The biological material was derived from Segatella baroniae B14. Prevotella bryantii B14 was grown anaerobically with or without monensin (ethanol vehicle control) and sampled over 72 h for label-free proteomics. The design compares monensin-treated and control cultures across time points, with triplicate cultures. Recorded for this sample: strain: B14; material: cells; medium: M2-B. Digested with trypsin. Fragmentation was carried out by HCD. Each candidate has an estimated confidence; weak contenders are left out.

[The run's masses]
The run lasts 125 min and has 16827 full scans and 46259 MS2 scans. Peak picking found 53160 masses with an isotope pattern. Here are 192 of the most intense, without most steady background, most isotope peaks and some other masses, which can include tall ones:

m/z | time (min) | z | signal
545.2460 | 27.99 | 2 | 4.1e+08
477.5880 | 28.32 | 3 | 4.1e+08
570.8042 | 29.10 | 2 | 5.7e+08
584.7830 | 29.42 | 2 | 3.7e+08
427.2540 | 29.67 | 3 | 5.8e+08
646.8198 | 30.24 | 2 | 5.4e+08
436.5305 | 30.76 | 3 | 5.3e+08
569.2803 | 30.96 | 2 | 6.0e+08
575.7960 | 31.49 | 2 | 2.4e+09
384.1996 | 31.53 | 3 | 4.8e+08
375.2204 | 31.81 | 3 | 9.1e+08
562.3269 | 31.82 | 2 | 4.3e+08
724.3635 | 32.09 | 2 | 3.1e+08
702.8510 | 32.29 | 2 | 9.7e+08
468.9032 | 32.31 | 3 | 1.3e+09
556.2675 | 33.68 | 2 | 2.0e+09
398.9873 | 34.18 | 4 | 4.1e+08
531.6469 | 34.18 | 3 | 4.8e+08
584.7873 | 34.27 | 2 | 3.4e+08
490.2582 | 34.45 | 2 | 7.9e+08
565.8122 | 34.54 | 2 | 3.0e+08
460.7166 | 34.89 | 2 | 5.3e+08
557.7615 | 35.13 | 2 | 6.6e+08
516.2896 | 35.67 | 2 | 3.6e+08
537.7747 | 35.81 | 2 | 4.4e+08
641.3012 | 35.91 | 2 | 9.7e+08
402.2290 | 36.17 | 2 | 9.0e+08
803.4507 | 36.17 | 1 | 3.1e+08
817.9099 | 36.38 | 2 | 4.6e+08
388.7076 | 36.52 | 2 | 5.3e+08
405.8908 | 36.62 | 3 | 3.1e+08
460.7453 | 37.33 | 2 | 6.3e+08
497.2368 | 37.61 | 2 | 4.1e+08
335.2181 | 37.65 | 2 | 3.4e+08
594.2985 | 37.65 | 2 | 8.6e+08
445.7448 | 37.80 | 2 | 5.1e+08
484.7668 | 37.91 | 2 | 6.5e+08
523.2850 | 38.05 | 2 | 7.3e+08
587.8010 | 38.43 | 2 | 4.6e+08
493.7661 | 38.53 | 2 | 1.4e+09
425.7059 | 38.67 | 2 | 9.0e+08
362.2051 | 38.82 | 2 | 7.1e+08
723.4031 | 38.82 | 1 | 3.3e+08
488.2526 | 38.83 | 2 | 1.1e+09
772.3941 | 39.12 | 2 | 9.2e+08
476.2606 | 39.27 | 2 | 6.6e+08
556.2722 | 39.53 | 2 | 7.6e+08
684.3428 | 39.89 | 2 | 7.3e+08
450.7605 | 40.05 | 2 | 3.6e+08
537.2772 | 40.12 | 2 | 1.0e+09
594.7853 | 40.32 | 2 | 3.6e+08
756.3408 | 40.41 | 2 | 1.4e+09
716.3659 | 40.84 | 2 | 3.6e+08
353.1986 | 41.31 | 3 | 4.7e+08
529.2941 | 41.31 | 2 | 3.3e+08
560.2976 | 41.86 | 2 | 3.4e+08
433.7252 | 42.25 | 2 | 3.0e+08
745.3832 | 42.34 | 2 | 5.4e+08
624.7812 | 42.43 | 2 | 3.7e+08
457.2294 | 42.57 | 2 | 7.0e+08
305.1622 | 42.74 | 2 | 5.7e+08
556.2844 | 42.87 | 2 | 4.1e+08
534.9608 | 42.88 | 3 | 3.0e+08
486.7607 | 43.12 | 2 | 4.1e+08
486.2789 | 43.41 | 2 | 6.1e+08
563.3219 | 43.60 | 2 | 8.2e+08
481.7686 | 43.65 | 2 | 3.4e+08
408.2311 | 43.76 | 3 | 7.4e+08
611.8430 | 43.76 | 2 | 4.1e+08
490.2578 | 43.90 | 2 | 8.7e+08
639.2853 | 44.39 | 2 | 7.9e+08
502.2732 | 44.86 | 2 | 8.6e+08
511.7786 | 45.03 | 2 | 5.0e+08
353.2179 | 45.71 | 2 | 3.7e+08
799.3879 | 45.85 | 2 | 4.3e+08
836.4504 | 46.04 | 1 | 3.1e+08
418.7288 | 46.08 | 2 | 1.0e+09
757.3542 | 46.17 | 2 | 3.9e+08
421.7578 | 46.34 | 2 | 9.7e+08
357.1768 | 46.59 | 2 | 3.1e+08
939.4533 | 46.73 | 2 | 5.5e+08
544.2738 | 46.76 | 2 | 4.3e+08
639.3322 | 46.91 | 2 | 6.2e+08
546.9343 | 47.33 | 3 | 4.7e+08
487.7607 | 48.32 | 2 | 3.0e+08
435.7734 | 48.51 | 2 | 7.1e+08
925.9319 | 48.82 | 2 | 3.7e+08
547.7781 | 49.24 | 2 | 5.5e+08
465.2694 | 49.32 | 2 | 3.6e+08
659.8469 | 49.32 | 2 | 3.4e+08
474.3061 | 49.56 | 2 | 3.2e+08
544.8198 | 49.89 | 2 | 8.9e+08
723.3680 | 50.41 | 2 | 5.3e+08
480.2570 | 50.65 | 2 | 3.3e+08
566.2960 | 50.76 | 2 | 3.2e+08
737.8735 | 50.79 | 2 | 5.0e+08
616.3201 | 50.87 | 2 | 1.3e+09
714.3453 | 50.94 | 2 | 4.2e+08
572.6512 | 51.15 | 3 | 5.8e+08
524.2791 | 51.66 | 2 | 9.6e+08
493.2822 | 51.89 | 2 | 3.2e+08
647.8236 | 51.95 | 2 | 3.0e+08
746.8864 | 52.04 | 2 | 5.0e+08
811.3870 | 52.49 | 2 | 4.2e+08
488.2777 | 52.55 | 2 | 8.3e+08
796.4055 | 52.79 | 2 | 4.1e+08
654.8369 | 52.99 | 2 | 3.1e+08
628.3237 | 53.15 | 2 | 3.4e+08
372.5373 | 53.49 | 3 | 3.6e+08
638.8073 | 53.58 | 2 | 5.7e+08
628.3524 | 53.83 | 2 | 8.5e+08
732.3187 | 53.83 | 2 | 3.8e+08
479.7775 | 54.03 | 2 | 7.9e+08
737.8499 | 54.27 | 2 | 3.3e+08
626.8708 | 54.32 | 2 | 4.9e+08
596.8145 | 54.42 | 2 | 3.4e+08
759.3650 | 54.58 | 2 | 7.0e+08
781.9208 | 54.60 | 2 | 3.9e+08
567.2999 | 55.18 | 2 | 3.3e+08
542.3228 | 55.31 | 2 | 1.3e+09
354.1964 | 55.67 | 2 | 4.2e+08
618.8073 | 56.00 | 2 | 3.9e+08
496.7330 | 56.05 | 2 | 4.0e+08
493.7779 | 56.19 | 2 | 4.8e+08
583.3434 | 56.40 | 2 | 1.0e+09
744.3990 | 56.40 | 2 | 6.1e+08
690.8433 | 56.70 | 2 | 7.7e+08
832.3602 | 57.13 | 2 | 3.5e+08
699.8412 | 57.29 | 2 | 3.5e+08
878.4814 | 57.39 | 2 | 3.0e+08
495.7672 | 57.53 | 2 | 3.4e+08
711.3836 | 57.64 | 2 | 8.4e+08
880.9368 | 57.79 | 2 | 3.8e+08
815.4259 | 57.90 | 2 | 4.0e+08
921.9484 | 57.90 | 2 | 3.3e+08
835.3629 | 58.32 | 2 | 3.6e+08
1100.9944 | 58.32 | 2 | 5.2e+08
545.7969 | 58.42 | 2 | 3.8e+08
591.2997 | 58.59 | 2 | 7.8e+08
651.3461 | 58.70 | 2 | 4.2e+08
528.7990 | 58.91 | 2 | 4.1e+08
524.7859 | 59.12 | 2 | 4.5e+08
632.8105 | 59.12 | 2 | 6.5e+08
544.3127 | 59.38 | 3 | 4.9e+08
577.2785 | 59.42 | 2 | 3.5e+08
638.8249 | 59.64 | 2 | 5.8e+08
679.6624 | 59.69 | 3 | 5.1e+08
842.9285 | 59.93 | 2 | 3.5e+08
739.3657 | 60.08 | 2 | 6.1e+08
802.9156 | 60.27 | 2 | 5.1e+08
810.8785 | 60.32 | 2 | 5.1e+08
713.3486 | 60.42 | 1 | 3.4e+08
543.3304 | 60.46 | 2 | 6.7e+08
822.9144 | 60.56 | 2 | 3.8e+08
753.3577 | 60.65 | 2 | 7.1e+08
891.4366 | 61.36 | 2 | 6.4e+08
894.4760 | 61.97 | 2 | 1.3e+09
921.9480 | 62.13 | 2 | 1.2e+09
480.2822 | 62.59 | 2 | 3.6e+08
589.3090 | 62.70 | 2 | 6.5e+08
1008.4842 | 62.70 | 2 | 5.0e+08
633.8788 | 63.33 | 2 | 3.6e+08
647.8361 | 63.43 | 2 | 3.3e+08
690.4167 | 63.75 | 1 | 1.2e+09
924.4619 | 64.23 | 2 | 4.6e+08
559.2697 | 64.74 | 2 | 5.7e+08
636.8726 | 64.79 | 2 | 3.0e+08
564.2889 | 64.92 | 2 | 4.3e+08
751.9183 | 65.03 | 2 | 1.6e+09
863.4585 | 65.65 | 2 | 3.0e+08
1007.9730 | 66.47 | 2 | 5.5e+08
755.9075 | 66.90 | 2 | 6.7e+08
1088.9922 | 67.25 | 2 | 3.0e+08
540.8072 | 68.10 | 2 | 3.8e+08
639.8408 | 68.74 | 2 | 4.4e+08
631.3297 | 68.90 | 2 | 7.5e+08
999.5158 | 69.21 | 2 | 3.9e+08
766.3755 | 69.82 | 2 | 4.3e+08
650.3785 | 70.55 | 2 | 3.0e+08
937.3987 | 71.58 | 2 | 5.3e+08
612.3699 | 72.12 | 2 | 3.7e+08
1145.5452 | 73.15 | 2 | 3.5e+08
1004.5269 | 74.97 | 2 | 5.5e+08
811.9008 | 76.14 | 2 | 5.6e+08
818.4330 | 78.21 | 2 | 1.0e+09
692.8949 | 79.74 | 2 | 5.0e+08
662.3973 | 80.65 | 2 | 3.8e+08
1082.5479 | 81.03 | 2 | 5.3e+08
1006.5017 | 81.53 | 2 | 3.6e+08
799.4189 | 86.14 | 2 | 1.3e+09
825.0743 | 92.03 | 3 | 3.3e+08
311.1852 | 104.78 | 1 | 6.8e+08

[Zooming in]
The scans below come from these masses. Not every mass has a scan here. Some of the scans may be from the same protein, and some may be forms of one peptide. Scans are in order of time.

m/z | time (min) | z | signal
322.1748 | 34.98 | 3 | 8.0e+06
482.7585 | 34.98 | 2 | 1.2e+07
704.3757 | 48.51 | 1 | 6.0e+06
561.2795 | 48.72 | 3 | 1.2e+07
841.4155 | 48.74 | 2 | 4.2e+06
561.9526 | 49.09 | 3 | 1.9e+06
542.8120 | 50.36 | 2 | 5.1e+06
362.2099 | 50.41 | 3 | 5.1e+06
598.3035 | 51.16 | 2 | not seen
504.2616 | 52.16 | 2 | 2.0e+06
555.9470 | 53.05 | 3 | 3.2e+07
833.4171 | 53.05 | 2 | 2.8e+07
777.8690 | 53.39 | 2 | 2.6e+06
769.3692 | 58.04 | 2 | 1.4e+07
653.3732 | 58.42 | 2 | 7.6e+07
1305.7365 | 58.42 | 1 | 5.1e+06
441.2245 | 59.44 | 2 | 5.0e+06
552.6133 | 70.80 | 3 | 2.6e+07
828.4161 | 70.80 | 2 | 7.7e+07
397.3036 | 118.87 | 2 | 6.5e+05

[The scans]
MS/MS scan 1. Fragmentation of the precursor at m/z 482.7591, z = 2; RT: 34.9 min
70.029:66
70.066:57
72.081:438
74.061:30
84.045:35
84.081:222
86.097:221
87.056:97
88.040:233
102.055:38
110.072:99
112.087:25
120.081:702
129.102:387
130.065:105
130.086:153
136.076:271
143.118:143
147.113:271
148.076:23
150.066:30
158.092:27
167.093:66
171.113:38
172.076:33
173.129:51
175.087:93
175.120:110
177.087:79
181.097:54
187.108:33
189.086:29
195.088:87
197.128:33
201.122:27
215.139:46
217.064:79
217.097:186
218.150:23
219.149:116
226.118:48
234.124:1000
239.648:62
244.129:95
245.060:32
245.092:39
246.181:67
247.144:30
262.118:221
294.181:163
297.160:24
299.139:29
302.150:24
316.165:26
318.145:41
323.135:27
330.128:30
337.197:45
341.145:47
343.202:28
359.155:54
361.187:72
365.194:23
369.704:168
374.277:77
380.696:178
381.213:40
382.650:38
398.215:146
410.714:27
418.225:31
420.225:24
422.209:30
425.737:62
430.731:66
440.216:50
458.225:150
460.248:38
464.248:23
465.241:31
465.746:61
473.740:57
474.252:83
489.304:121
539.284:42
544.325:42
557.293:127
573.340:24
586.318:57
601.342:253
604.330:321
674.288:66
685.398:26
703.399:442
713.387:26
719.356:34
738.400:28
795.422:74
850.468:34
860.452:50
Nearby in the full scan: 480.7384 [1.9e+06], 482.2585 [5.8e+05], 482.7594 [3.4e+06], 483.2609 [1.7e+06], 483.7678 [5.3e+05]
Peak identities: [(147.11, "y1"), (246.18, "y2"), (374.28, "y3"), (489.30, "y4"), (604.33, "y5"), (703.40, "y6"), (850.47, "y7"), (425.74, "y7++"), (262.12, "b2"), (361.19, "b3"), (129.10, "y1-H2O"), (130.09, "y1-NH3"), (586.32, "y5-H2O"), (343.20, "y6-H2O++"), (245.09, "b2-NH3"), (87.06, "a1"), (234.12, "a2"), (219.15, "int(FV-CO)"), (244.13, "int(DK)"), (247.14, "int(FV)"), (330.13, "int(VDD)"), (359.16, "int(DDK)"), (458.23, "int(VDDK)"), (72.08, "Imm-V"), (84.08, "Imm-K-NH3"), (88.04, "Imm-D"), (120.08, "Imm-F")]
Proposed peptides: {"NFVDDKVK": 0.99}
From: Cupin domain protein (PBR_2185, D8DWV7, Segatella baroniae)

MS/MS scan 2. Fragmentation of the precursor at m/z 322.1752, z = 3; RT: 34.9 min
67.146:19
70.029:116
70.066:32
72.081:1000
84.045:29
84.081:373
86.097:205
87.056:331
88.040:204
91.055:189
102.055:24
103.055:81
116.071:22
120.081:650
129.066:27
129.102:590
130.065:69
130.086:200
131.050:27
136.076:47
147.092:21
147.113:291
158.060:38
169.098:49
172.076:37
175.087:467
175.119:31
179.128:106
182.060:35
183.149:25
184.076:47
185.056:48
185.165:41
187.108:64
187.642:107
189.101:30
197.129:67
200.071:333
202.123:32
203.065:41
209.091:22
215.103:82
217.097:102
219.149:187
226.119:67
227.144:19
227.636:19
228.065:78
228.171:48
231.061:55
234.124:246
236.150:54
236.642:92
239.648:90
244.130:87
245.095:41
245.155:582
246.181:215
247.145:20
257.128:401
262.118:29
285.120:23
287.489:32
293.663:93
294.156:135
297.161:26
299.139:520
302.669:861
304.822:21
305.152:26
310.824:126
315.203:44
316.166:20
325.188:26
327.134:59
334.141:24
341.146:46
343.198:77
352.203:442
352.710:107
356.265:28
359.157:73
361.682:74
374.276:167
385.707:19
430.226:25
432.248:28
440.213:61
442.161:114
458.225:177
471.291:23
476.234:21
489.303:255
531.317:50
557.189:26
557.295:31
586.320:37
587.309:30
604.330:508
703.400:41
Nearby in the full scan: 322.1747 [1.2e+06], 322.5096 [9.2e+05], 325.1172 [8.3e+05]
Same neutral mass as scan 1, at another charge and at about the same time. Shared peaks include scan 1's b2, y1, y2, y3, y4, y5 and y6.
Peak identities: [(147.11, "y1"), (246.18, "y2"), (374.28, "y3"), (187.64, "y3++"), (489.30, "y4"), (245.16, "y4++"), (604.33, "y5"), (302.67, "y5++"), (703.40, "y6"), (352.20, "y6++"), (262.12, "b2"), (129.10, "y1-H2O"), (130.09, "y1-NH3"), (228.17, "y2-H2O"), (356.27, "y3-H2O"), (179.13, "y3-NH3++"), (471.29, "y4-H2O"), (236.15, "y4-H2O++"), (236.64, "y4-NH3++"), (586.32, "y5-H2O"), (587.31, "y5-NH3"), (293.66, "y5-H2O++"), (294.16, "y5-NH3++"), (343.20, "y6-H2O++"), (245.10, "b2-NH3"), (87.06, "a1"), (234.12, "a2"), (187.11, "int(VD-CO)"), (203.07, "int(DD-CO)"), (215.10, "int(VD)"), (219.15, "int(FV-CO)"), (231.06, "int(DD)"), (244.13, "int(DK)"), (247.15, "int(FV)"), (359.16, "int(DDK)"), (458.23, "int(VDDK)"), (72.08, "Imm-V"), (84.08, "Imm-K-NH3"), (88.04, "Imm-D"), (120.08, "Imm-F")]
Proposed peptides: {"NFVDDKVK": 0.99}
From: Cupin domain protein (PBR_2185, D8DWV7, Segatella baroniae)

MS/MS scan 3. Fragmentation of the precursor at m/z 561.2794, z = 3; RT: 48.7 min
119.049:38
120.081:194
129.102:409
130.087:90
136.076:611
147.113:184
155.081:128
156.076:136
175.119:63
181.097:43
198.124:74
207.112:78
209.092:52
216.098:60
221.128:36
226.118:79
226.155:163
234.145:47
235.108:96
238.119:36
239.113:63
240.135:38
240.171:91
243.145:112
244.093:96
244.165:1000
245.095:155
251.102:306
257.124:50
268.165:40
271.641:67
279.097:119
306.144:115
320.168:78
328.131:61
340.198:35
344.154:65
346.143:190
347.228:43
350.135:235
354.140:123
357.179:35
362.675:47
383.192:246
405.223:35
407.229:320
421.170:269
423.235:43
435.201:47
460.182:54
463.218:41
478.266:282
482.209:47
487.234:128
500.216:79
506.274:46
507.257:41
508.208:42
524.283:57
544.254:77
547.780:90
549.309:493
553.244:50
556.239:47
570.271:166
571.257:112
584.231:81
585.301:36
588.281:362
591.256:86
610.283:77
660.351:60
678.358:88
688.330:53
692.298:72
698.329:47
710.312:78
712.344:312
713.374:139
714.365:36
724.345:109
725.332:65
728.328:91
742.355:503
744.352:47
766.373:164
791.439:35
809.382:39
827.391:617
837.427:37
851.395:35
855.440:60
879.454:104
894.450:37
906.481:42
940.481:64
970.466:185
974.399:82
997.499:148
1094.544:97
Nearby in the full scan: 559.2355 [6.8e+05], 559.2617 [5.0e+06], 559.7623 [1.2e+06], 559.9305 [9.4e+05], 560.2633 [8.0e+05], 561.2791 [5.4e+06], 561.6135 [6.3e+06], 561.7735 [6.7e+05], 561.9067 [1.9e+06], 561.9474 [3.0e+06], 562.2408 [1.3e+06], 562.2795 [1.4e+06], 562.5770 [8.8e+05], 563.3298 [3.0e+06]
Peak identities: [(147.11, "y1"), (244.17, "y2"), (407.23, "y3"), (478.27, "y4"), (549.31, "y5"), (827.39, "y7"), (940.48, "y8"), (997.50, "y9"), (1094.54, "y10"), (547.78, "y10++"), (243.15, "b2"), (340.20, "b3"), (487.23, "b4"), (588.28, "b5"), (742.36, "b7"), (855.44, "b8"), (970.47, "b9"), (129.10, "y1-H2O"), (130.09, "y1-NH3"), (226.16, "y2-H2O"), (809.38, "y7-H2O"), (226.12, "b2-NH3"), (423.24, "b4-CH4SO"), (524.28, "b5-CH4SO"), (570.27, "b5-H2O"), (571.26, "b5-NH3"), (678.36, "b7-CH4SO"), (724.35, "b7-H2O"), (725.33, "b7-NH3"), (362.68, "b7-H2O++"), (791.44, "b8-CH4SO"), (837.43, "b8-H2O"), (714.37, "a7"), (155.08, "int(PG)"), (207.11, "int(YA-CO)"), (235.11, "int(YA)"), (245.10, "int(PM[+15.9949])"), (251.10, "int(DY-CO)"), (268.17, "int(PGI)"), (279.10, "int(DY)"), (306.14, "int(YAA)"), (328.13, "int(PM[+15.9949]T-H2O)"), (346.14, "int(PM[+15.9949]T)"), (350.14, "int(DYA)"), (383.19, "int(PGID)"), (421.17, "int(DYAA)"), (463.22, "int(IDYA)"), (500.22, "int(PM[+15.9949]TPG)"), (136.08, "Imm-Y")]
Proposed peptides: {"KNPM[+15.9949]TPGIDYAAYPK": 0.99}
From: Outer membrane protein (PBR_0606, D8DZK0, Segatella baroniae)
Likely also present: HTDPGTTFDYNMER, charge 3, m/z 561.91; its peaks: y1 175.12, b2 239.11, b3 354.14, y3 435.20, b7 710.31, y7 974.40

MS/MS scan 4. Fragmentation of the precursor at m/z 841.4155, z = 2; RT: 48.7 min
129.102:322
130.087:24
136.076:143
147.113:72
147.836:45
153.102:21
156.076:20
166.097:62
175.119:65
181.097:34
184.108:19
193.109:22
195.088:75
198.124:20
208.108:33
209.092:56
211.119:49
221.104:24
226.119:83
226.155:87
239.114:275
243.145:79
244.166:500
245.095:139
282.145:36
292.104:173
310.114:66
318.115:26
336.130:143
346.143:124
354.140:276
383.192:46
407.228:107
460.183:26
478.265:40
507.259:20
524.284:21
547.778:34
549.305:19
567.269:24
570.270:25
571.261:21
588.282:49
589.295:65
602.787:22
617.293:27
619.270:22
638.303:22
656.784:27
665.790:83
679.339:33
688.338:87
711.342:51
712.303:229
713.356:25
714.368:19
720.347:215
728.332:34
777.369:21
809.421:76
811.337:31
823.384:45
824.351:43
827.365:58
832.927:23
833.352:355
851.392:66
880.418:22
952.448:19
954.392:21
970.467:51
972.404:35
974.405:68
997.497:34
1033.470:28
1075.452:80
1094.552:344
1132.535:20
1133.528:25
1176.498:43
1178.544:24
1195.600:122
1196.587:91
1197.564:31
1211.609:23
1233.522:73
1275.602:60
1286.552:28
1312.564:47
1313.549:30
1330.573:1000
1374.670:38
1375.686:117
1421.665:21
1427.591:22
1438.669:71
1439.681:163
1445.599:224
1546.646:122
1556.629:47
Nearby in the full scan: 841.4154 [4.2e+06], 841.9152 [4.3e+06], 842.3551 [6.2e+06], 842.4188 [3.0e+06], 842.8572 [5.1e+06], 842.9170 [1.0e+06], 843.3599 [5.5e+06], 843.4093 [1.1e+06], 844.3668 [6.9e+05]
Same neutral mass as scan 3, at another charge and at about the same time. The peaks in common include that scan's y1, y2, y3, y4, y5, y9, y10 and y10++.
Peak identities: [(147.11, "y1"), (244.17, "y2"), (407.23, "y3"), (478.27, "y4"), (549.31, "y5"), (997.50, "y9"), (1094.55, "y10"), (547.78, "y10++"), (1195.60, "y11"), (1439.68, "y13"), (720.35, "y13++"), (777.37, "y14++"), (243.15, "b2"), (588.28, "b5"), (970.47, "b9"), (1133.53, "b10"), (567.27, "b10++"), (602.79, "b11++"), (1275.60, "b12"), (638.30, "b12++"), (1438.67, "b13"), (129.10, "y1-H2O"), (130.09, "y1-NH3"), (226.16, "y2-H2O"), (589.30, "y11-H2O++"), (1375.69, "y13-CH4SO"), (711.34, "y13-H2O++"), (226.12, "b2-NH3"), (524.28, "b5-CH4SO"), (570.27, "b5-H2O"), (952.45, "b9-H2O"), (1211.61, "b12-CH4SO"), (1374.67, "b13-CH4SO"), (809.42, "prec-CH4SO++"), (346.14, "int(PM[+15.9949]T)"), (383.19, "int(PGID)"), (460.18, "int(NPM[+15.9949]T)"), (617.29, "int(PGIDYA)"), (136.08, "Imm-Y")]
Proposed peptides: {"KNPM[+15.9949]TPGIDYAAYPK": 0.99}
From: Outer membrane protein (PBR_0606, D8DZK0, Segatella baroniae)

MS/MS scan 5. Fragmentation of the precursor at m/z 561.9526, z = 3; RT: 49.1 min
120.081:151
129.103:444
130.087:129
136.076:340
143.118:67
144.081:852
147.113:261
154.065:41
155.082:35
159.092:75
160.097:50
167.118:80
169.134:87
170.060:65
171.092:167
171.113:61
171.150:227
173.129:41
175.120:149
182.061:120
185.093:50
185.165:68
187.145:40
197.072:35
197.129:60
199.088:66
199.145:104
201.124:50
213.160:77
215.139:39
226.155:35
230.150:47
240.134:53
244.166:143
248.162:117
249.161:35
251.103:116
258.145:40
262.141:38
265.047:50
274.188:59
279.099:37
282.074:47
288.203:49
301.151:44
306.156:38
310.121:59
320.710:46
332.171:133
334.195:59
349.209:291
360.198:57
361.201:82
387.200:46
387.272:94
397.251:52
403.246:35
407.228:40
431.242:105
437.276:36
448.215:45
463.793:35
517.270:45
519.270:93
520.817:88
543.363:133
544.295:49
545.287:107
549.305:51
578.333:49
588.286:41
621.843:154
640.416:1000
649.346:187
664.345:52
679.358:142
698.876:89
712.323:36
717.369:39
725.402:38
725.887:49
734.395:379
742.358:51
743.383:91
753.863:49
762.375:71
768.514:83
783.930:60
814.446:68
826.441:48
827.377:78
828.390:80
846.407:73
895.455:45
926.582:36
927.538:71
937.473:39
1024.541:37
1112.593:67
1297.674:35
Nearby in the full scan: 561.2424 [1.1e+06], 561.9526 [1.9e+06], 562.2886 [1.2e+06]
Peak identities: [(147.11, "y1"), (244.17, "y2"), (407.23, "y3"), (549.31, "y5"), (448.22, "y12+++"), (588.29, "b5"), (742.36, "b7"), (129.10, "y1-H2O"), (130.09, "y1-NH3"), (226.16, "y2-H2O"), (136.08, "Imm-Y")]
Proposed peptides: {"KNPM[+15.9949]TPGIDYAAYPK picked at isotope +2": 0.75}
From: Outer membrane protein (PBR_0606, D8DZK0, Segatella baroniae), if the peptide is right

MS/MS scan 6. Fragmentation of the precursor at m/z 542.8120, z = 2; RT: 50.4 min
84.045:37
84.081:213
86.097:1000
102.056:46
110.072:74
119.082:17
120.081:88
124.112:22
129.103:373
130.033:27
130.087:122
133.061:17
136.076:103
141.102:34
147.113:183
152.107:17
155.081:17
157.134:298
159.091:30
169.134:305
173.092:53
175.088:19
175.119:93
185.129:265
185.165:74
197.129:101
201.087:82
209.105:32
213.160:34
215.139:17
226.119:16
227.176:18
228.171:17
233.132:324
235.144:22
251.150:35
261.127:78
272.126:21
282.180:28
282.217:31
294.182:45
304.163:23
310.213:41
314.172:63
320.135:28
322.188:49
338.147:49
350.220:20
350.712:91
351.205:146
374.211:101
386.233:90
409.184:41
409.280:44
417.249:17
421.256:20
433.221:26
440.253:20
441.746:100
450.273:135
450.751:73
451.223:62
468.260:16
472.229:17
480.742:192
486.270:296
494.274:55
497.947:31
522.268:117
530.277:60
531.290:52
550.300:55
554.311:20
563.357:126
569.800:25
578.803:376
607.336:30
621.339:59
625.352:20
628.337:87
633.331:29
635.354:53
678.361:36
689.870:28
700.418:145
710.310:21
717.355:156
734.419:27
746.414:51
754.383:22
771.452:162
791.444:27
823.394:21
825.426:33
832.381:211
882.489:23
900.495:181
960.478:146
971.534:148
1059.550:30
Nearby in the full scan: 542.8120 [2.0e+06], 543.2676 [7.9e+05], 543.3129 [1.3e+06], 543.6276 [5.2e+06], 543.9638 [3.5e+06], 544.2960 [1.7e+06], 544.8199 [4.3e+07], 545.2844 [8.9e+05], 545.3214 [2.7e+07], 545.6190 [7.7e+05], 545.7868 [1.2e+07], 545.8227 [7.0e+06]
Peak identities: [(147.11, "y1"), (294.18, "y2"), (351.21, "y3"), (450.27, "y4"), (563.36, "y5"), (282.18, "y5++"), (700.42, "y6"), (350.71, "y6++"), (771.45, "y7"), (386.23, "y7++"), (900.50, "y8"), (450.75, "y8++"), (971.53, "y9"), (486.27, "y9++"), (185.13, "b2"), (314.17, "b3"), (522.27, "b5"), (635.35, "b6"), (734.42, "b7"), (791.44, "b8"), (129.10, "y1-H2O"), (130.09, "y1-NH3"), (882.49, "y8-H2O"), (441.75, "y8-H2O++"), (157.13, "a2"), (494.27, "a5"), (173.09, "int(AE-CO)"), (185.17, "int(LV-CO)"), (201.09, "int(AE)"), (209.11, "int(AH)"), (213.16, "int(LV)"), (251.15, "int(HL)"), (272.13, "int(AEA)"), (320.14, "int(EAH-H2O)"), (322.19, "int(AHL)"), (338.15, "int(EAH)"), (350.22, "int(HLV)"), (409.18, "int(AEAH)"), (421.26, "int(AHLV)"), (84.05, "Imm-E-H2O"), (84.08, "Imm-K-NH3"), (86.10, "Imm-L/I"), (102.06, "Imm-E"), (110.07, "Imm-H"), (120.08, "Imm-F")]
Proposed peptides: {"IAEAHLVGFK": 0.99}
From: Cupin domain protein (PBR_2185, D8DWV7, Segatella baroniae)
Likely also present: M[+15.9949]IIVPVKDGENIER, charge 3, m/z 543.63; its peaks: y1 175.12, b2 261.13, y2 304.16, b3 374.21, y3 417.25, y4 531.29, y6 717.36, y7 832.38, y8 960.48, y9 1059.55

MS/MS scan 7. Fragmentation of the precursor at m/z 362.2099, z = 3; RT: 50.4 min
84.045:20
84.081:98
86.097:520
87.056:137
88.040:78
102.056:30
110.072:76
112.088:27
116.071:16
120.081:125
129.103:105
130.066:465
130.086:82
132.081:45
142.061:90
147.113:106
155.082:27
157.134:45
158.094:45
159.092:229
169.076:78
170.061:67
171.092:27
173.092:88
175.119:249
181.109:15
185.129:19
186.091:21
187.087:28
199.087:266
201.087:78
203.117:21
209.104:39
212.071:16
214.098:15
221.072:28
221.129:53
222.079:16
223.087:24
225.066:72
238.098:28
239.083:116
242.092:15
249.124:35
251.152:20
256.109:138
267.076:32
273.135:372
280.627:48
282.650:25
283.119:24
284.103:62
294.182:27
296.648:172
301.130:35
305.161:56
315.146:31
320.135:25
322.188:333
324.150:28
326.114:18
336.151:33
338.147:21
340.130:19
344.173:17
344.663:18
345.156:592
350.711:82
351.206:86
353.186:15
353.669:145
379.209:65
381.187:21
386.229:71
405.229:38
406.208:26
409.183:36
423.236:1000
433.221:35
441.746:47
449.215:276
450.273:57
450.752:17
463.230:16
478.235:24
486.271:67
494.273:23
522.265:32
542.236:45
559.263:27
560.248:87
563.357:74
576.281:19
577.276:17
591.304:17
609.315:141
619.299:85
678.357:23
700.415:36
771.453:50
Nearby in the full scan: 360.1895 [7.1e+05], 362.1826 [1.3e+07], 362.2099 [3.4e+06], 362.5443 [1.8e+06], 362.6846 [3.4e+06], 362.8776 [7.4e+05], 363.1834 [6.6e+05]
The same neutral mass as scan 6, at another charge and at about the same time. The peaks in common include scan 6's y4, y5, y6, y6++, y7, y7++, y8++ and y9++.
Peak identities: [(147.11, "y1"), (294.18, "y2"), (351.21, "y3"), (450.27, "y4"), (563.36, "y5"), (700.42, "y6"), (350.71, "y6++"), (771.45, "y7"), (386.23, "y7++"), (450.75, "y8++"), (486.27, "y9++"), (185.13, "b2"), (522.27, "b5"), (129.10, "y1-H2O"), (130.09, "y1-NH3"), (441.75, "y8-H2O++"), (157.13, "a2"), (494.27, "a5"), (84.05, "Imm-E-H2O"), (84.08, "Imm-K-NH3"), (86.10, "Imm-L/I"), (102.06, "Imm-E"), (110.07, "Imm-H"), (120.08, "Imm-F")]
Proposed peptides: {"IAEAHLVGFK": 0.99}
From: Cupin domain protein (PBR_2185, D8DWV7, Segatella baroniae)

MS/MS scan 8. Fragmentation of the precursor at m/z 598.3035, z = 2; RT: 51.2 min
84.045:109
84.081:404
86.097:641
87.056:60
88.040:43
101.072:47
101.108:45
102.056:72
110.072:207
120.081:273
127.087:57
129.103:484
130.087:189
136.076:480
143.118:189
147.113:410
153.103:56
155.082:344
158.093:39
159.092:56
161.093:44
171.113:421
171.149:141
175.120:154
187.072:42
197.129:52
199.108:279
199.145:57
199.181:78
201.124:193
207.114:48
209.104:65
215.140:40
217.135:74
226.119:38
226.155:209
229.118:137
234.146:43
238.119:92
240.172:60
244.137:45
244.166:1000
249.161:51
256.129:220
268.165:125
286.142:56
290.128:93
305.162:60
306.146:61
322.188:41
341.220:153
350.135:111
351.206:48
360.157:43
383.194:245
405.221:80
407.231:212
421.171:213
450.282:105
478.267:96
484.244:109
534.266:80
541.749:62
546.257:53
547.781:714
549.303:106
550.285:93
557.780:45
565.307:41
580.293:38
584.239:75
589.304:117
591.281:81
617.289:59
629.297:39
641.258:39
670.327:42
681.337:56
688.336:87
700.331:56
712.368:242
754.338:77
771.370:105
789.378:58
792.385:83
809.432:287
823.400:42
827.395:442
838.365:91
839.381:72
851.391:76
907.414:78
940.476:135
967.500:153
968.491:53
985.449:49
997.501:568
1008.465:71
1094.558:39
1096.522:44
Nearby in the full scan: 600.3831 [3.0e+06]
Against scan 3, this peptide measures about 486.22 Da lighter. Recurring here: scan 3's y3, y4, y5, y7, y8, y9, y10 and y10++. Moved by the same mass: that scan's b7 to 256.13 (b3 here), b9 to 484.24 (b5 here).
Peak identities: [(147.11, "y1"), (244.17, "y2"), (407.23, "y3"), (478.27, "y4"), (549.30, "y5"), (712.37, "y6"), (827.40, "y7"), (940.48, "y8"), (997.50, "y9"), (1094.56, "y10"), (547.78, "y10++"), (199.11, "b2"), (256.13, "b3"), (484.24, "b5"), (789.38, "b8"), (129.10, "y1-H2O"), (130.09, "y1-NH3"), (226.16, "y2-H2O"), (238.12, "b3-H2O"), (351.21, "b4-H2O"), (629.30, "b6-H2O"), (700.33, "b7-H2O"), (771.37, "b8-H2O"), (171.11, "a2"), (589.30, "prec-H2O++"), (127.09, "int(PG-CO)"), (155.08, "int(PG)"), (201.12, "int(ID-CO)"), (229.12, "int(ID)"), (268.17, "int(PGI)"), (286.14, "int(GID)"), (306.15, "int(YAA)"), (350.14, "int(DYA)"), (383.19, "int(PGID)"), (421.17, "int(DYAA)"), (546.26, "int(PGIDY)"), (84.08, "Imm-K-NH3"), (86.10, "Imm-L/I"), (88.04, "Imm-D"), (101.11, "Imm-K"), (136.08, "Imm-Y")]
Proposed peptides: {"TPGIDYAAYPK": 0.99}
From: Outer membrane protein (PBR_0606, D8DZK0, Segatella baroniae)

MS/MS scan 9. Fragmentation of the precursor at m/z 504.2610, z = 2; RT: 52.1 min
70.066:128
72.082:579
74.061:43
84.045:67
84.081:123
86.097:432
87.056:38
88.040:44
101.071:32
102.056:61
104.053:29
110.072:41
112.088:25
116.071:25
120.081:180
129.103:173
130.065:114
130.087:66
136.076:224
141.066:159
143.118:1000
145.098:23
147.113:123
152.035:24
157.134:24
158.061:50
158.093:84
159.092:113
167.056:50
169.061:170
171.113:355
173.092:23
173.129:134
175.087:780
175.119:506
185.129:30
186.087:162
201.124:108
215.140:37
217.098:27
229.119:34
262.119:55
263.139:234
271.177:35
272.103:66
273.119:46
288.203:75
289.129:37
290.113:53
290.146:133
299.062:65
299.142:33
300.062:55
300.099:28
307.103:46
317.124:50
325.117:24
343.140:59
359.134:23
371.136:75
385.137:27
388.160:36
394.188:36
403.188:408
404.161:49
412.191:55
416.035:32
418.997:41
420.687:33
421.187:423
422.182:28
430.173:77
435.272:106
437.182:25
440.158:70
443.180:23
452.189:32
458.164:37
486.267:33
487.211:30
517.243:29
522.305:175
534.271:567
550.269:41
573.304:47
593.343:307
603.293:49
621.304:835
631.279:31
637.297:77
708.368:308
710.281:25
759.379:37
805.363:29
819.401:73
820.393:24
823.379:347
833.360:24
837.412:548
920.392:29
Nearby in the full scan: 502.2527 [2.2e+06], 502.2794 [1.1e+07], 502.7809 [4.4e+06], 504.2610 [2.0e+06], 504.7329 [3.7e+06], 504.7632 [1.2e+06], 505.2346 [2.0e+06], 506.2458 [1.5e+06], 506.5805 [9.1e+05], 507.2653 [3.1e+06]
Peak identities: [(175.12, "y1"), (288.20, "y2"), (435.27, "y3"), (522.31, "y4"), (593.34, "y5"), (708.37, "y6"), (837.41, "y7"), (171.11, "b2"), (158.09, "y1-NH3"), (271.18, "y2-NH3"), (819.40, "y7-H2O"), (143.12, "a2"), (72.08, "Imm-V"), (84.05, "Imm-E-H2O"), (86.10, "Imm-L/I"), (88.04, "Imm-D"), (102.06, "Imm-E"), (112.09, "Imm-R-NH3"), (120.08, "Imm-F")]
Proposed peptides: {"AVEDASFLR": 0.99}
From: Outer membrane protein (PBR_0606, D8DZK0, Segatella baroniae)

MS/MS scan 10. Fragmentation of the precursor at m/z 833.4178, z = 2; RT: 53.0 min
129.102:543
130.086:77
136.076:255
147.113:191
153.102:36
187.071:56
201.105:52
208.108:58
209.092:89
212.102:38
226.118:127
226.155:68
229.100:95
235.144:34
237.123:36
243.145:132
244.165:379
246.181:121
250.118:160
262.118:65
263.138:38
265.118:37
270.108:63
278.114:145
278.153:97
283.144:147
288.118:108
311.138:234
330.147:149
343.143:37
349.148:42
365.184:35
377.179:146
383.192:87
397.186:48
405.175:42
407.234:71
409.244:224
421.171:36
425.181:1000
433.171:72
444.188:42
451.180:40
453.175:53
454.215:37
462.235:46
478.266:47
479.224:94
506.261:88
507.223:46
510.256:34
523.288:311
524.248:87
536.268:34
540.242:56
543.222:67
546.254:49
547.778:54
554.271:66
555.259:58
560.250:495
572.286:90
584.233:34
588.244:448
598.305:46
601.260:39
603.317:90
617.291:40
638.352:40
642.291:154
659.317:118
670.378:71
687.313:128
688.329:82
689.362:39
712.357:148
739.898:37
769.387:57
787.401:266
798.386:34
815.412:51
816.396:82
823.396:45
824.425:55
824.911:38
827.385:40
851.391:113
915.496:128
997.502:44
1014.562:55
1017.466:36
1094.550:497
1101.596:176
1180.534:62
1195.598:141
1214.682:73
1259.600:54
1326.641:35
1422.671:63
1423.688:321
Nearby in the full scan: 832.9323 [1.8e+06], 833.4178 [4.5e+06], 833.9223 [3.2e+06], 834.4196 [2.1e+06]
Against scan 3, this peptide measures about 16.00 Da lighter. Shared peaks include scan 3's b2, y1, y2, y4, y7, y9, y10 and y10++. Moved by the same mass: that scan's b5 to 572.29.
Peak identities: [(147.11, "y1"), (244.17, "y2"), (478.27, "y4"), (827.39, "y7"), (997.50, "y9"), (1094.55, "y10"), (547.78, "y10++"), (1195.60, "y11"), (598.31, "y11++"), (1326.64, "y12"), (1423.69, "y13"), (243.15, "b2"), (572.29, "b5"), (1259.60, "b12"), (1422.67, "b13"), (129.10, "y1-H2O"), (130.09, "y1-NH3"), (226.16, "y2-H2O"), (226.12, "b2-NH3"), (454.22, "b4-NH3"), (554.27, "b5-H2O"), (555.26, "b5-NH3"), (824.91, "prec-NH3++"), (330.15, "int(PMT)"), (343.14, "int(NPM)"), (383.19, "int(PGID)"), (421.17, "int(DYAA)"), (444.19, "int(NPMT)"), (546.25, "int(PGIDY)"), (617.29, "int(PGIDYA)"), (136.08, "Imm-Y")]
Proposed peptides: {"KNPMTPGIDYAAYPK": 0.99}
From: Outer membrane protein (PBR_0606, D8DZK0, Segatella baroniae)
Likely also present: GETYLSVKPSPEVMK, charge 2, m/z 832.93; its peaks: b2 187.07, y2 278.15, b3 288.12, b4 451.18, y4 506.26, y5 603.32, y7 787.40, y8 915.50, y9 1014.56, y10 1101.60, y11 1214.68

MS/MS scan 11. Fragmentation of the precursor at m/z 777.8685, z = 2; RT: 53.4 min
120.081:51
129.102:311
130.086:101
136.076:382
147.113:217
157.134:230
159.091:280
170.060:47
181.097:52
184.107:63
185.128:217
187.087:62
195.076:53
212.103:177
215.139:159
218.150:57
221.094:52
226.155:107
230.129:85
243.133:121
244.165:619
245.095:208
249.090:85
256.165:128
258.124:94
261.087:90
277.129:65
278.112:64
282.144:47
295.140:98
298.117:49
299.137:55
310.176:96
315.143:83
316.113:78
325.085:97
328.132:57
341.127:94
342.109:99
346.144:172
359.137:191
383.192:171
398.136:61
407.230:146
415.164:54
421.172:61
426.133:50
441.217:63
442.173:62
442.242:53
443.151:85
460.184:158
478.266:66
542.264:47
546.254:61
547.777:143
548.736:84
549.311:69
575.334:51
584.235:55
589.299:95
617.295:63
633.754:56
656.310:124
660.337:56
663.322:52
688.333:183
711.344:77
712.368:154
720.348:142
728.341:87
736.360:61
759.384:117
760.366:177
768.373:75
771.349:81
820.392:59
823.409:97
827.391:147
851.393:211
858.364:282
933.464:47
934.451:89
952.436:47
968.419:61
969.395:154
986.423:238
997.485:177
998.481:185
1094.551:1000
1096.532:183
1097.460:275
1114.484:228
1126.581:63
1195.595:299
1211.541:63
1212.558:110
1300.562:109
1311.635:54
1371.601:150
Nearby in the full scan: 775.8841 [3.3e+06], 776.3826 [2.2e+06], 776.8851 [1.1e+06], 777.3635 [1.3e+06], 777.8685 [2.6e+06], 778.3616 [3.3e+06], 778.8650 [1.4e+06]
Peak identities: [(147.11, "y1"), (244.17, "y2"), (407.23, "y3"), (478.27, "y4"), (549.31, "y5"), (712.37, "y6"), (827.39, "y7"), (997.49, "y9"), (1094.55, "y10"), (547.78, "y10++"), (1195.60, "y11"), (720.35, "y13++"), (212.10, "b2"), (359.14, "b3"), (460.18, "b4"), (129.10, "y1-H2O"), (130.09, "y1-NH3"), (226.16, "y2-H2O"), (589.30, "y11-H2O++"), (711.34, "y13-H2O++"), (195.08, "b2-NH3"), (295.14, "b3-CH4SO"), (341.13, "b3-H2O"), (342.11, "b3-NH3"), (442.17, "b4-H2O"), (443.15, "b4-NH3"), (184.11, "a2"), (768.37, "prec-H2O++"), (328.13, "int(PM[+15.9949]T-H2O)"), (346.14, "int(PM[+15.9949]T)"), (383.19, "int(PGID)"), (421.17, "int(DYAA)"), (546.25, "int(PGIDY)"), (617.30, "int(PGIDYA)"), (136.08, "Imm-Y"), (998.48, "y9 13C")]
Proposed peptides: {"NPM[+15.9949]TPGIDYAAYPK picked at isotope +1": 0.99}
From: Outer membrane protein (PBR_0606, D8DZK0, Segatella baroniae)

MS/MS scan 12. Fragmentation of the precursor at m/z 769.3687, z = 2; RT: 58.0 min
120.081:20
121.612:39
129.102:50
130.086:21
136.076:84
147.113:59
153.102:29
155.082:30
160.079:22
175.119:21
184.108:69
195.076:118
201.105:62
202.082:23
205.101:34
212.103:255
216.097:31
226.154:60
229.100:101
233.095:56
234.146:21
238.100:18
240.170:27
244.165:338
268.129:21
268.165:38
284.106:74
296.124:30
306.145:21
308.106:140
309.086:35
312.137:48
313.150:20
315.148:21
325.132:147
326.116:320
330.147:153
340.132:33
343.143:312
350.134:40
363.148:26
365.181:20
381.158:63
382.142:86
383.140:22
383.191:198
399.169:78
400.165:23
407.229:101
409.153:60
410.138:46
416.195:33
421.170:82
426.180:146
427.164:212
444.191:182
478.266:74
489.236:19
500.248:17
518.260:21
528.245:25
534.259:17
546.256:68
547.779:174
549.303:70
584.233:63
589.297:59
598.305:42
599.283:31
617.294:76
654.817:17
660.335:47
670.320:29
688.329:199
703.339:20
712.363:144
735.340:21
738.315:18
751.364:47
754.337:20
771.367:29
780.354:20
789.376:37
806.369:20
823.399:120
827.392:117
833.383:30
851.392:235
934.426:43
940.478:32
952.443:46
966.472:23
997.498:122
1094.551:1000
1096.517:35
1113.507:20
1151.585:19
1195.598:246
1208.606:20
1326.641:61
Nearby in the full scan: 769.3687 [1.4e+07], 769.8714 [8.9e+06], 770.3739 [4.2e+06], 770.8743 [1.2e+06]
Against scan 10, the neutral mass is about 128.10 Da lighter. The peaks in common include that scan's y4, y7, y9, y10, y10++, y11, y11++ and y12. Moved by the same mass: that scan's b5 to 444.19 (b4 here).
Peak identities: [(147.11, "y1"), (244.17, "y2"), (407.23, "y3"), (478.27, "y4"), (549.30, "y5"), (712.36, "y6"), (827.39, "y7"), (940.48, "y8"), (997.50, "y9"), (1094.55, "y10"), (547.78, "y10++"), (1195.60, "y11"), (598.31, "y11++"), (1326.64, "y12"), (212.10, "b2"), (343.14, "b3"), (444.19, "b4"), (129.10, "y1-H2O"), (130.09, "y1-NH3"), (226.15, "y2-H2O"), (589.30, "y11-H2O++"), (654.82, "y12-H2O++"), (703.34, "y13-H2O++"), (195.08, "b2-NH3"), (325.13, "b3-H2O"), (326.12, "b3-NH3"), (426.18, "b4-H2O"), (427.16, "b4-NH3"), (1113.51, "b11-H2O"), (184.11, "a2"), (315.15, "a3"), (416.20, "a4"), (155.08, "int(PG)"), (201.11, "int(PM-CO)"), (205.10, "int(MT-CO)"), (229.10, "int(PM)"), (233.10, "int(MT)"), (268.17, "int(PGI)"), (306.15, "int(YAA)"), (312.14, "int(PMT-H2O)"), (330.15, "int(PMT)"), (350.13, "int(DYA)"), (383.19, "int(PGID)"), (421.17, "int(DYAA)"), (546.26, "int(PGIDY)"), (617.29, "int(PGIDYA)"), (136.08, "Imm-Y")]
Proposed peptides: {"NPMTPGIDYAAYPK": 0.99}
From: Outer membrane protein (PBR_0606, D8DZK0, Segatella baroniae)

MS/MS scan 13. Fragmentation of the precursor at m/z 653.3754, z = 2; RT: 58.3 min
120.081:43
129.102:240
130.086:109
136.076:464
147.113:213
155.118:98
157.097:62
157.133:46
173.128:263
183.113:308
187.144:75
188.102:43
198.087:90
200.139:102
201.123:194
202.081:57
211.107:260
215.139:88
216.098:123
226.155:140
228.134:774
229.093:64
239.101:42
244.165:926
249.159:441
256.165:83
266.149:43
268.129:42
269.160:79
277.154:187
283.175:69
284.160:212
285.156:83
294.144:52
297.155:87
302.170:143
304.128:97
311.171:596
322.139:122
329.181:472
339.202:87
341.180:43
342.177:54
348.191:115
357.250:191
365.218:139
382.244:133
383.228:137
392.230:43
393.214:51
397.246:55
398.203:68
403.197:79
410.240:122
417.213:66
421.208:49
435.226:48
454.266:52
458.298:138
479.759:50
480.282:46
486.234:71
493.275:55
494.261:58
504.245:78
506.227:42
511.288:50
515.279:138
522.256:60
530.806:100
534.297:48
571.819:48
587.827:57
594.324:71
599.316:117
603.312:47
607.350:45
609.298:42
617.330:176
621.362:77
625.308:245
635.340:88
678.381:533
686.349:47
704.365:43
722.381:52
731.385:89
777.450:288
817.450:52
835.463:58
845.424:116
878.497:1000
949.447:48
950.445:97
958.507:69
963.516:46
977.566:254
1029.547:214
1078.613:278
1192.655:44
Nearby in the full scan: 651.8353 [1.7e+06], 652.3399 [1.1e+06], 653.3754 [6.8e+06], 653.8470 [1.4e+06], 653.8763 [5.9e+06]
Peak identities: [(147.11, "y1"), (244.17, "y2"), (357.25, "y3"), (458.30, "y4"), (621.36, "y5"), (678.38, "y6"), (777.45, "y7"), (878.50, "y8"), (977.57, "y9"), (1078.61, "y10"), (1192.66, "y11"), (228.13, "b2"), (329.18, "b3"), (129.10, "y1-H2O"), (130.09, "y1-NH3"), (226.16, "y2-H2O"), (480.28, "y9-H2O++"), (530.81, "y10-H2O++"), (587.83, "y11-H2O++"), (211.11, "b2-NH3"), (311.17, "b3-H2O"), (410.24, "b4-H2O"), (511.29, "b5-H2O"), (200.14, "a2"), (157.10, "int(VG)"), (173.13, "int(TV-CO)"), (183.11, "int(TV-H2O)"), (187.14, "int(TL-CO)"), (188.10, "int(NT-CO)"), (198.09, "int(NT-H2O)"), (201.12, "int(TV)"), (215.14, "int(TL)"), (216.10, "int(NT)"), (284.16, "int(TVT-H2O)"), (302.17, "int(TVT)"), (304.13, "int(GYT-H2O)"), (322.14, "int(GYT)"), (421.21, "int(TVGY)"), (435.23, "int(GYTL)"), (136.08, "Imm-Y")]
Proposed peptides: {"LNTVTVGYTLPK": 0.99}
From: Outer membrane protein (PBR_0606, D8DZK0, Segatella baroniae)

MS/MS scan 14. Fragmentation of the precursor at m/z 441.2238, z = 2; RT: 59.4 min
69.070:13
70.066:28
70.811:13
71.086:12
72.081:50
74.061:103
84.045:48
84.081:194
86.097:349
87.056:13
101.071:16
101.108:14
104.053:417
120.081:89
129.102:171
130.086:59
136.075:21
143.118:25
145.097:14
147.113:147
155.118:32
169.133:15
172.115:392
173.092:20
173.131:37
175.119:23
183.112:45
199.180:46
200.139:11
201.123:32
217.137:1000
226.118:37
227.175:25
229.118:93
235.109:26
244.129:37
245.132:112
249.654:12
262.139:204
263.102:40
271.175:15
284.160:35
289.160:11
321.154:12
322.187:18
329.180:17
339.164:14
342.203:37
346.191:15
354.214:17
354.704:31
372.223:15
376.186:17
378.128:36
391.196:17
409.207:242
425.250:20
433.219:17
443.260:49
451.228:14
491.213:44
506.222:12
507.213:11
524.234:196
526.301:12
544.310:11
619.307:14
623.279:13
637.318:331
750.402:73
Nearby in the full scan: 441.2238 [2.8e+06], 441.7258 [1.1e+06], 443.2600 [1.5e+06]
Peak identities: [(147.11, "y1"), (262.14, "y2"), (409.21, "y3"), (524.23, "y4"), (637.32, "y5"), (750.40, "y6"), (245.13, "b2"), (129.10, "y1-H2O"), (130.09, "y1-NH3"), (244.13, "y2-H2O"), (391.20, "y3-H2O"), (506.22, "y4-H2O"), (507.21, "y4-NH3"), (619.31, "y5-H2O"), (217.14, "a2"), (199.18, "int(II-CO)"), (201.12, "int(ID-CO)"), (227.18, "int(II)"), (229.12, "int(ID)"), (235.11, "int(DF-CO)"), (263.10, "int(DF)"), (342.20, "int(IID)"), (376.19, "int(IDF)"), (378.13, "int(DFD)"), (491.21, "int(IDFD)"), (84.08, "Imm-K-NH3"), (86.10, "Imm-L/I"), (101.11, "Imm-K"), (104.05, "Imm-M"), (120.08, "Imm-F")]
Proposed peptides: {"MIIDFDK": 0.99}
From: Cupin domain protein (PBR_2185, D8DWV7, Segatella baroniae)

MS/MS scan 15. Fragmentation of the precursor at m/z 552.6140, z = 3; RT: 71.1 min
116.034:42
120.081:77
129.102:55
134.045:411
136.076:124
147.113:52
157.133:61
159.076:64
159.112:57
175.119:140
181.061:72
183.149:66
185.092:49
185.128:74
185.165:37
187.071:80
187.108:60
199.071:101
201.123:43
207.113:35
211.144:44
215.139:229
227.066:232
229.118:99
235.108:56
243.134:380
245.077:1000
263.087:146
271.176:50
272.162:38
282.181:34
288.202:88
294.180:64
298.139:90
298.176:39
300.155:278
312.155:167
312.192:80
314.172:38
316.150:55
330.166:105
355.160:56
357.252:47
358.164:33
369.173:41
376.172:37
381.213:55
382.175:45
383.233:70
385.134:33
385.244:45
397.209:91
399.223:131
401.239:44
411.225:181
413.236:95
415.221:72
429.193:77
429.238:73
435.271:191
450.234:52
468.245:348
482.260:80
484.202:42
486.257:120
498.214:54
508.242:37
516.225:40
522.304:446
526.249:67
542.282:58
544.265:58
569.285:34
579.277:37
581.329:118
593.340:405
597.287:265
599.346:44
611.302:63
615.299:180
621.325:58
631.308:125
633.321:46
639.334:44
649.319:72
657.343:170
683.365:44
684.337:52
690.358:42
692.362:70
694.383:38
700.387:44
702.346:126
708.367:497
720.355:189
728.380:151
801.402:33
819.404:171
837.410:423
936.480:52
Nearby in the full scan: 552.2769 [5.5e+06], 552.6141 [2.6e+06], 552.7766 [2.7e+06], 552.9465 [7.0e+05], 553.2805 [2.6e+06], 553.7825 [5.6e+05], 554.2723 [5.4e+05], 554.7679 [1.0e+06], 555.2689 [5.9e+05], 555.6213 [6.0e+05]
Compared with scan 9, this peptide measures about 648.31 Da heavier. Recurring here: scan 9's y1, y2, y3, y4, y5, y6 and y7.
Peak identities: [(175.12, "y1"), (288.20, "y2"), (435.27, "y3"), (522.30, "y4"), (593.34, "y5"), (708.37, "y6"), (837.41, "y7"), (936.48, "y8"), (185.09, "b2"), (298.18, "b3"), (399.22, "b4"), (486.26, "b5"), (649.32, "b6"), (720.36, "b7"), (271.18, "y2-NH3"), (690.36, "y6-H2O"), (819.40, "y7-H2O"), (381.21, "b4-H2O"), (468.25, "b5-H2O"), (631.31, "b6-H2O"), (702.35, "b7-H2O"), (621.33, "a6"), (692.36, "a7"), (294.18, "int(PIT-H2O)"), (300.16, "int(AVE)"), (312.19, "int(PIT)"), (633.32, "int(PITSYA)"), (120.08, "Imm-F"), (136.08, "Imm-Y")]
Proposed peptides: {"SPITSYAVEDASFLR": 0.99}
From: Outer membrane protein (PBR_0606, D8DZK0, Segatella baroniae)

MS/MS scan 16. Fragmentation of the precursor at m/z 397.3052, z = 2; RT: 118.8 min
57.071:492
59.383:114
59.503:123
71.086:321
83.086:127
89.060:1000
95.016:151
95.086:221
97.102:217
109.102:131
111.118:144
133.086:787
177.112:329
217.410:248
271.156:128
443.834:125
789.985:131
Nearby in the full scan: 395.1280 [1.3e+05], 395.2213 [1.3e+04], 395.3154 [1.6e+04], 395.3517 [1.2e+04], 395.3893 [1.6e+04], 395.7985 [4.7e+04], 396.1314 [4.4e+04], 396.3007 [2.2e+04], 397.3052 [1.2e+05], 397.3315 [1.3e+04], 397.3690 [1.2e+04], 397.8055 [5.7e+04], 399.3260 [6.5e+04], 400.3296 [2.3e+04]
Peak identities: -
Proposed peptides: unidentified

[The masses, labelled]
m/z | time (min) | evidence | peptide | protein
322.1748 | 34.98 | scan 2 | NFVDDKVK | Cupin domain protein (D8DWV7)
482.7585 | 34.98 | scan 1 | NFVDDKVK | Cupin domain protein (D8DWV7)
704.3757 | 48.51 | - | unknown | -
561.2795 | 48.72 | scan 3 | KNPM[+15.9949]TPGIDYAAYPK | Outer membrane protein (D8DZK0)
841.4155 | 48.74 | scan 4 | KNPM[+15.9949]TPGIDYAAYPK | Outer membrane protein (D8DZK0)
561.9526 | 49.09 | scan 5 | KNPM[+15.9949]TPGIDYAAYPK picked at isotope +2 (uncertain) | Outer membrane protein (D8DZK0), if the peptide is right
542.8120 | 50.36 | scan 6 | IAEAHLVGFK | Cupin domain protein (D8DWV7)
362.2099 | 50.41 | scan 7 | IAEAHLVGFK | Cupin domain protein (D8DWV7)
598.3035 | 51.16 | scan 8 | TPGIDYAAYPK | Outer membrane protein (D8DZK0)
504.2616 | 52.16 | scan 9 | AVEDASFLR | Outer membrane protein (D8DZK0)
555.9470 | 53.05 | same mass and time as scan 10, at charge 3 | KNPMTPGIDYAAYPK | Outer membrane protein (D8DZK0)
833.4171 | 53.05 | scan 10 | KNPMTPGIDYAAYPK | Outer membrane protein (D8DZK0)
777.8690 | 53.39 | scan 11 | NPM[+15.9949]TPGIDYAAYPK picked at isotope +1 | Outer membrane protein (D8DZK0)
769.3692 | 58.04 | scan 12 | NPMTPGIDYAAYPK | Outer membrane protein (D8DZK0)
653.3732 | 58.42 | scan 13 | LNTVTVGYTLPK | Outer membrane protein (D8DZK0)
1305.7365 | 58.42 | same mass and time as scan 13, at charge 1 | LNTVTVGYTLPK | Outer membrane protein (D8DZK0)
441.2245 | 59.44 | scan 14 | MIIDFDK | Cupin domain protein (D8DWV7)
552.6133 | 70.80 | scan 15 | SPITSYAVEDASFLR | Outer membrane protein (D8DZK0)
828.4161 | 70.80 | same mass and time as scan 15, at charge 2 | SPITSYAVEDASFLR | Outer membrane protein (D8DZK0)
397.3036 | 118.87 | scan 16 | unknown | -

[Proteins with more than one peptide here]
- Scans 1, 2, 6, 7 and 14: 3 peptides of Cupin domain protein (PBR_2185, D8DWV7, Segatella baroniae). These scans cover residues 1-17 and 27-34 of its 110 residues.
- Scans 3, 4, 8, 9, 10, 11, 12, 13 and 15: 6 peptides of Outer membrane protein (PBR_0606, D8DZK0, Segatella baroniae). These scans cover residues 975-1001 and 1040-1054 of its 1066 residues. Scan 5 may belong here too.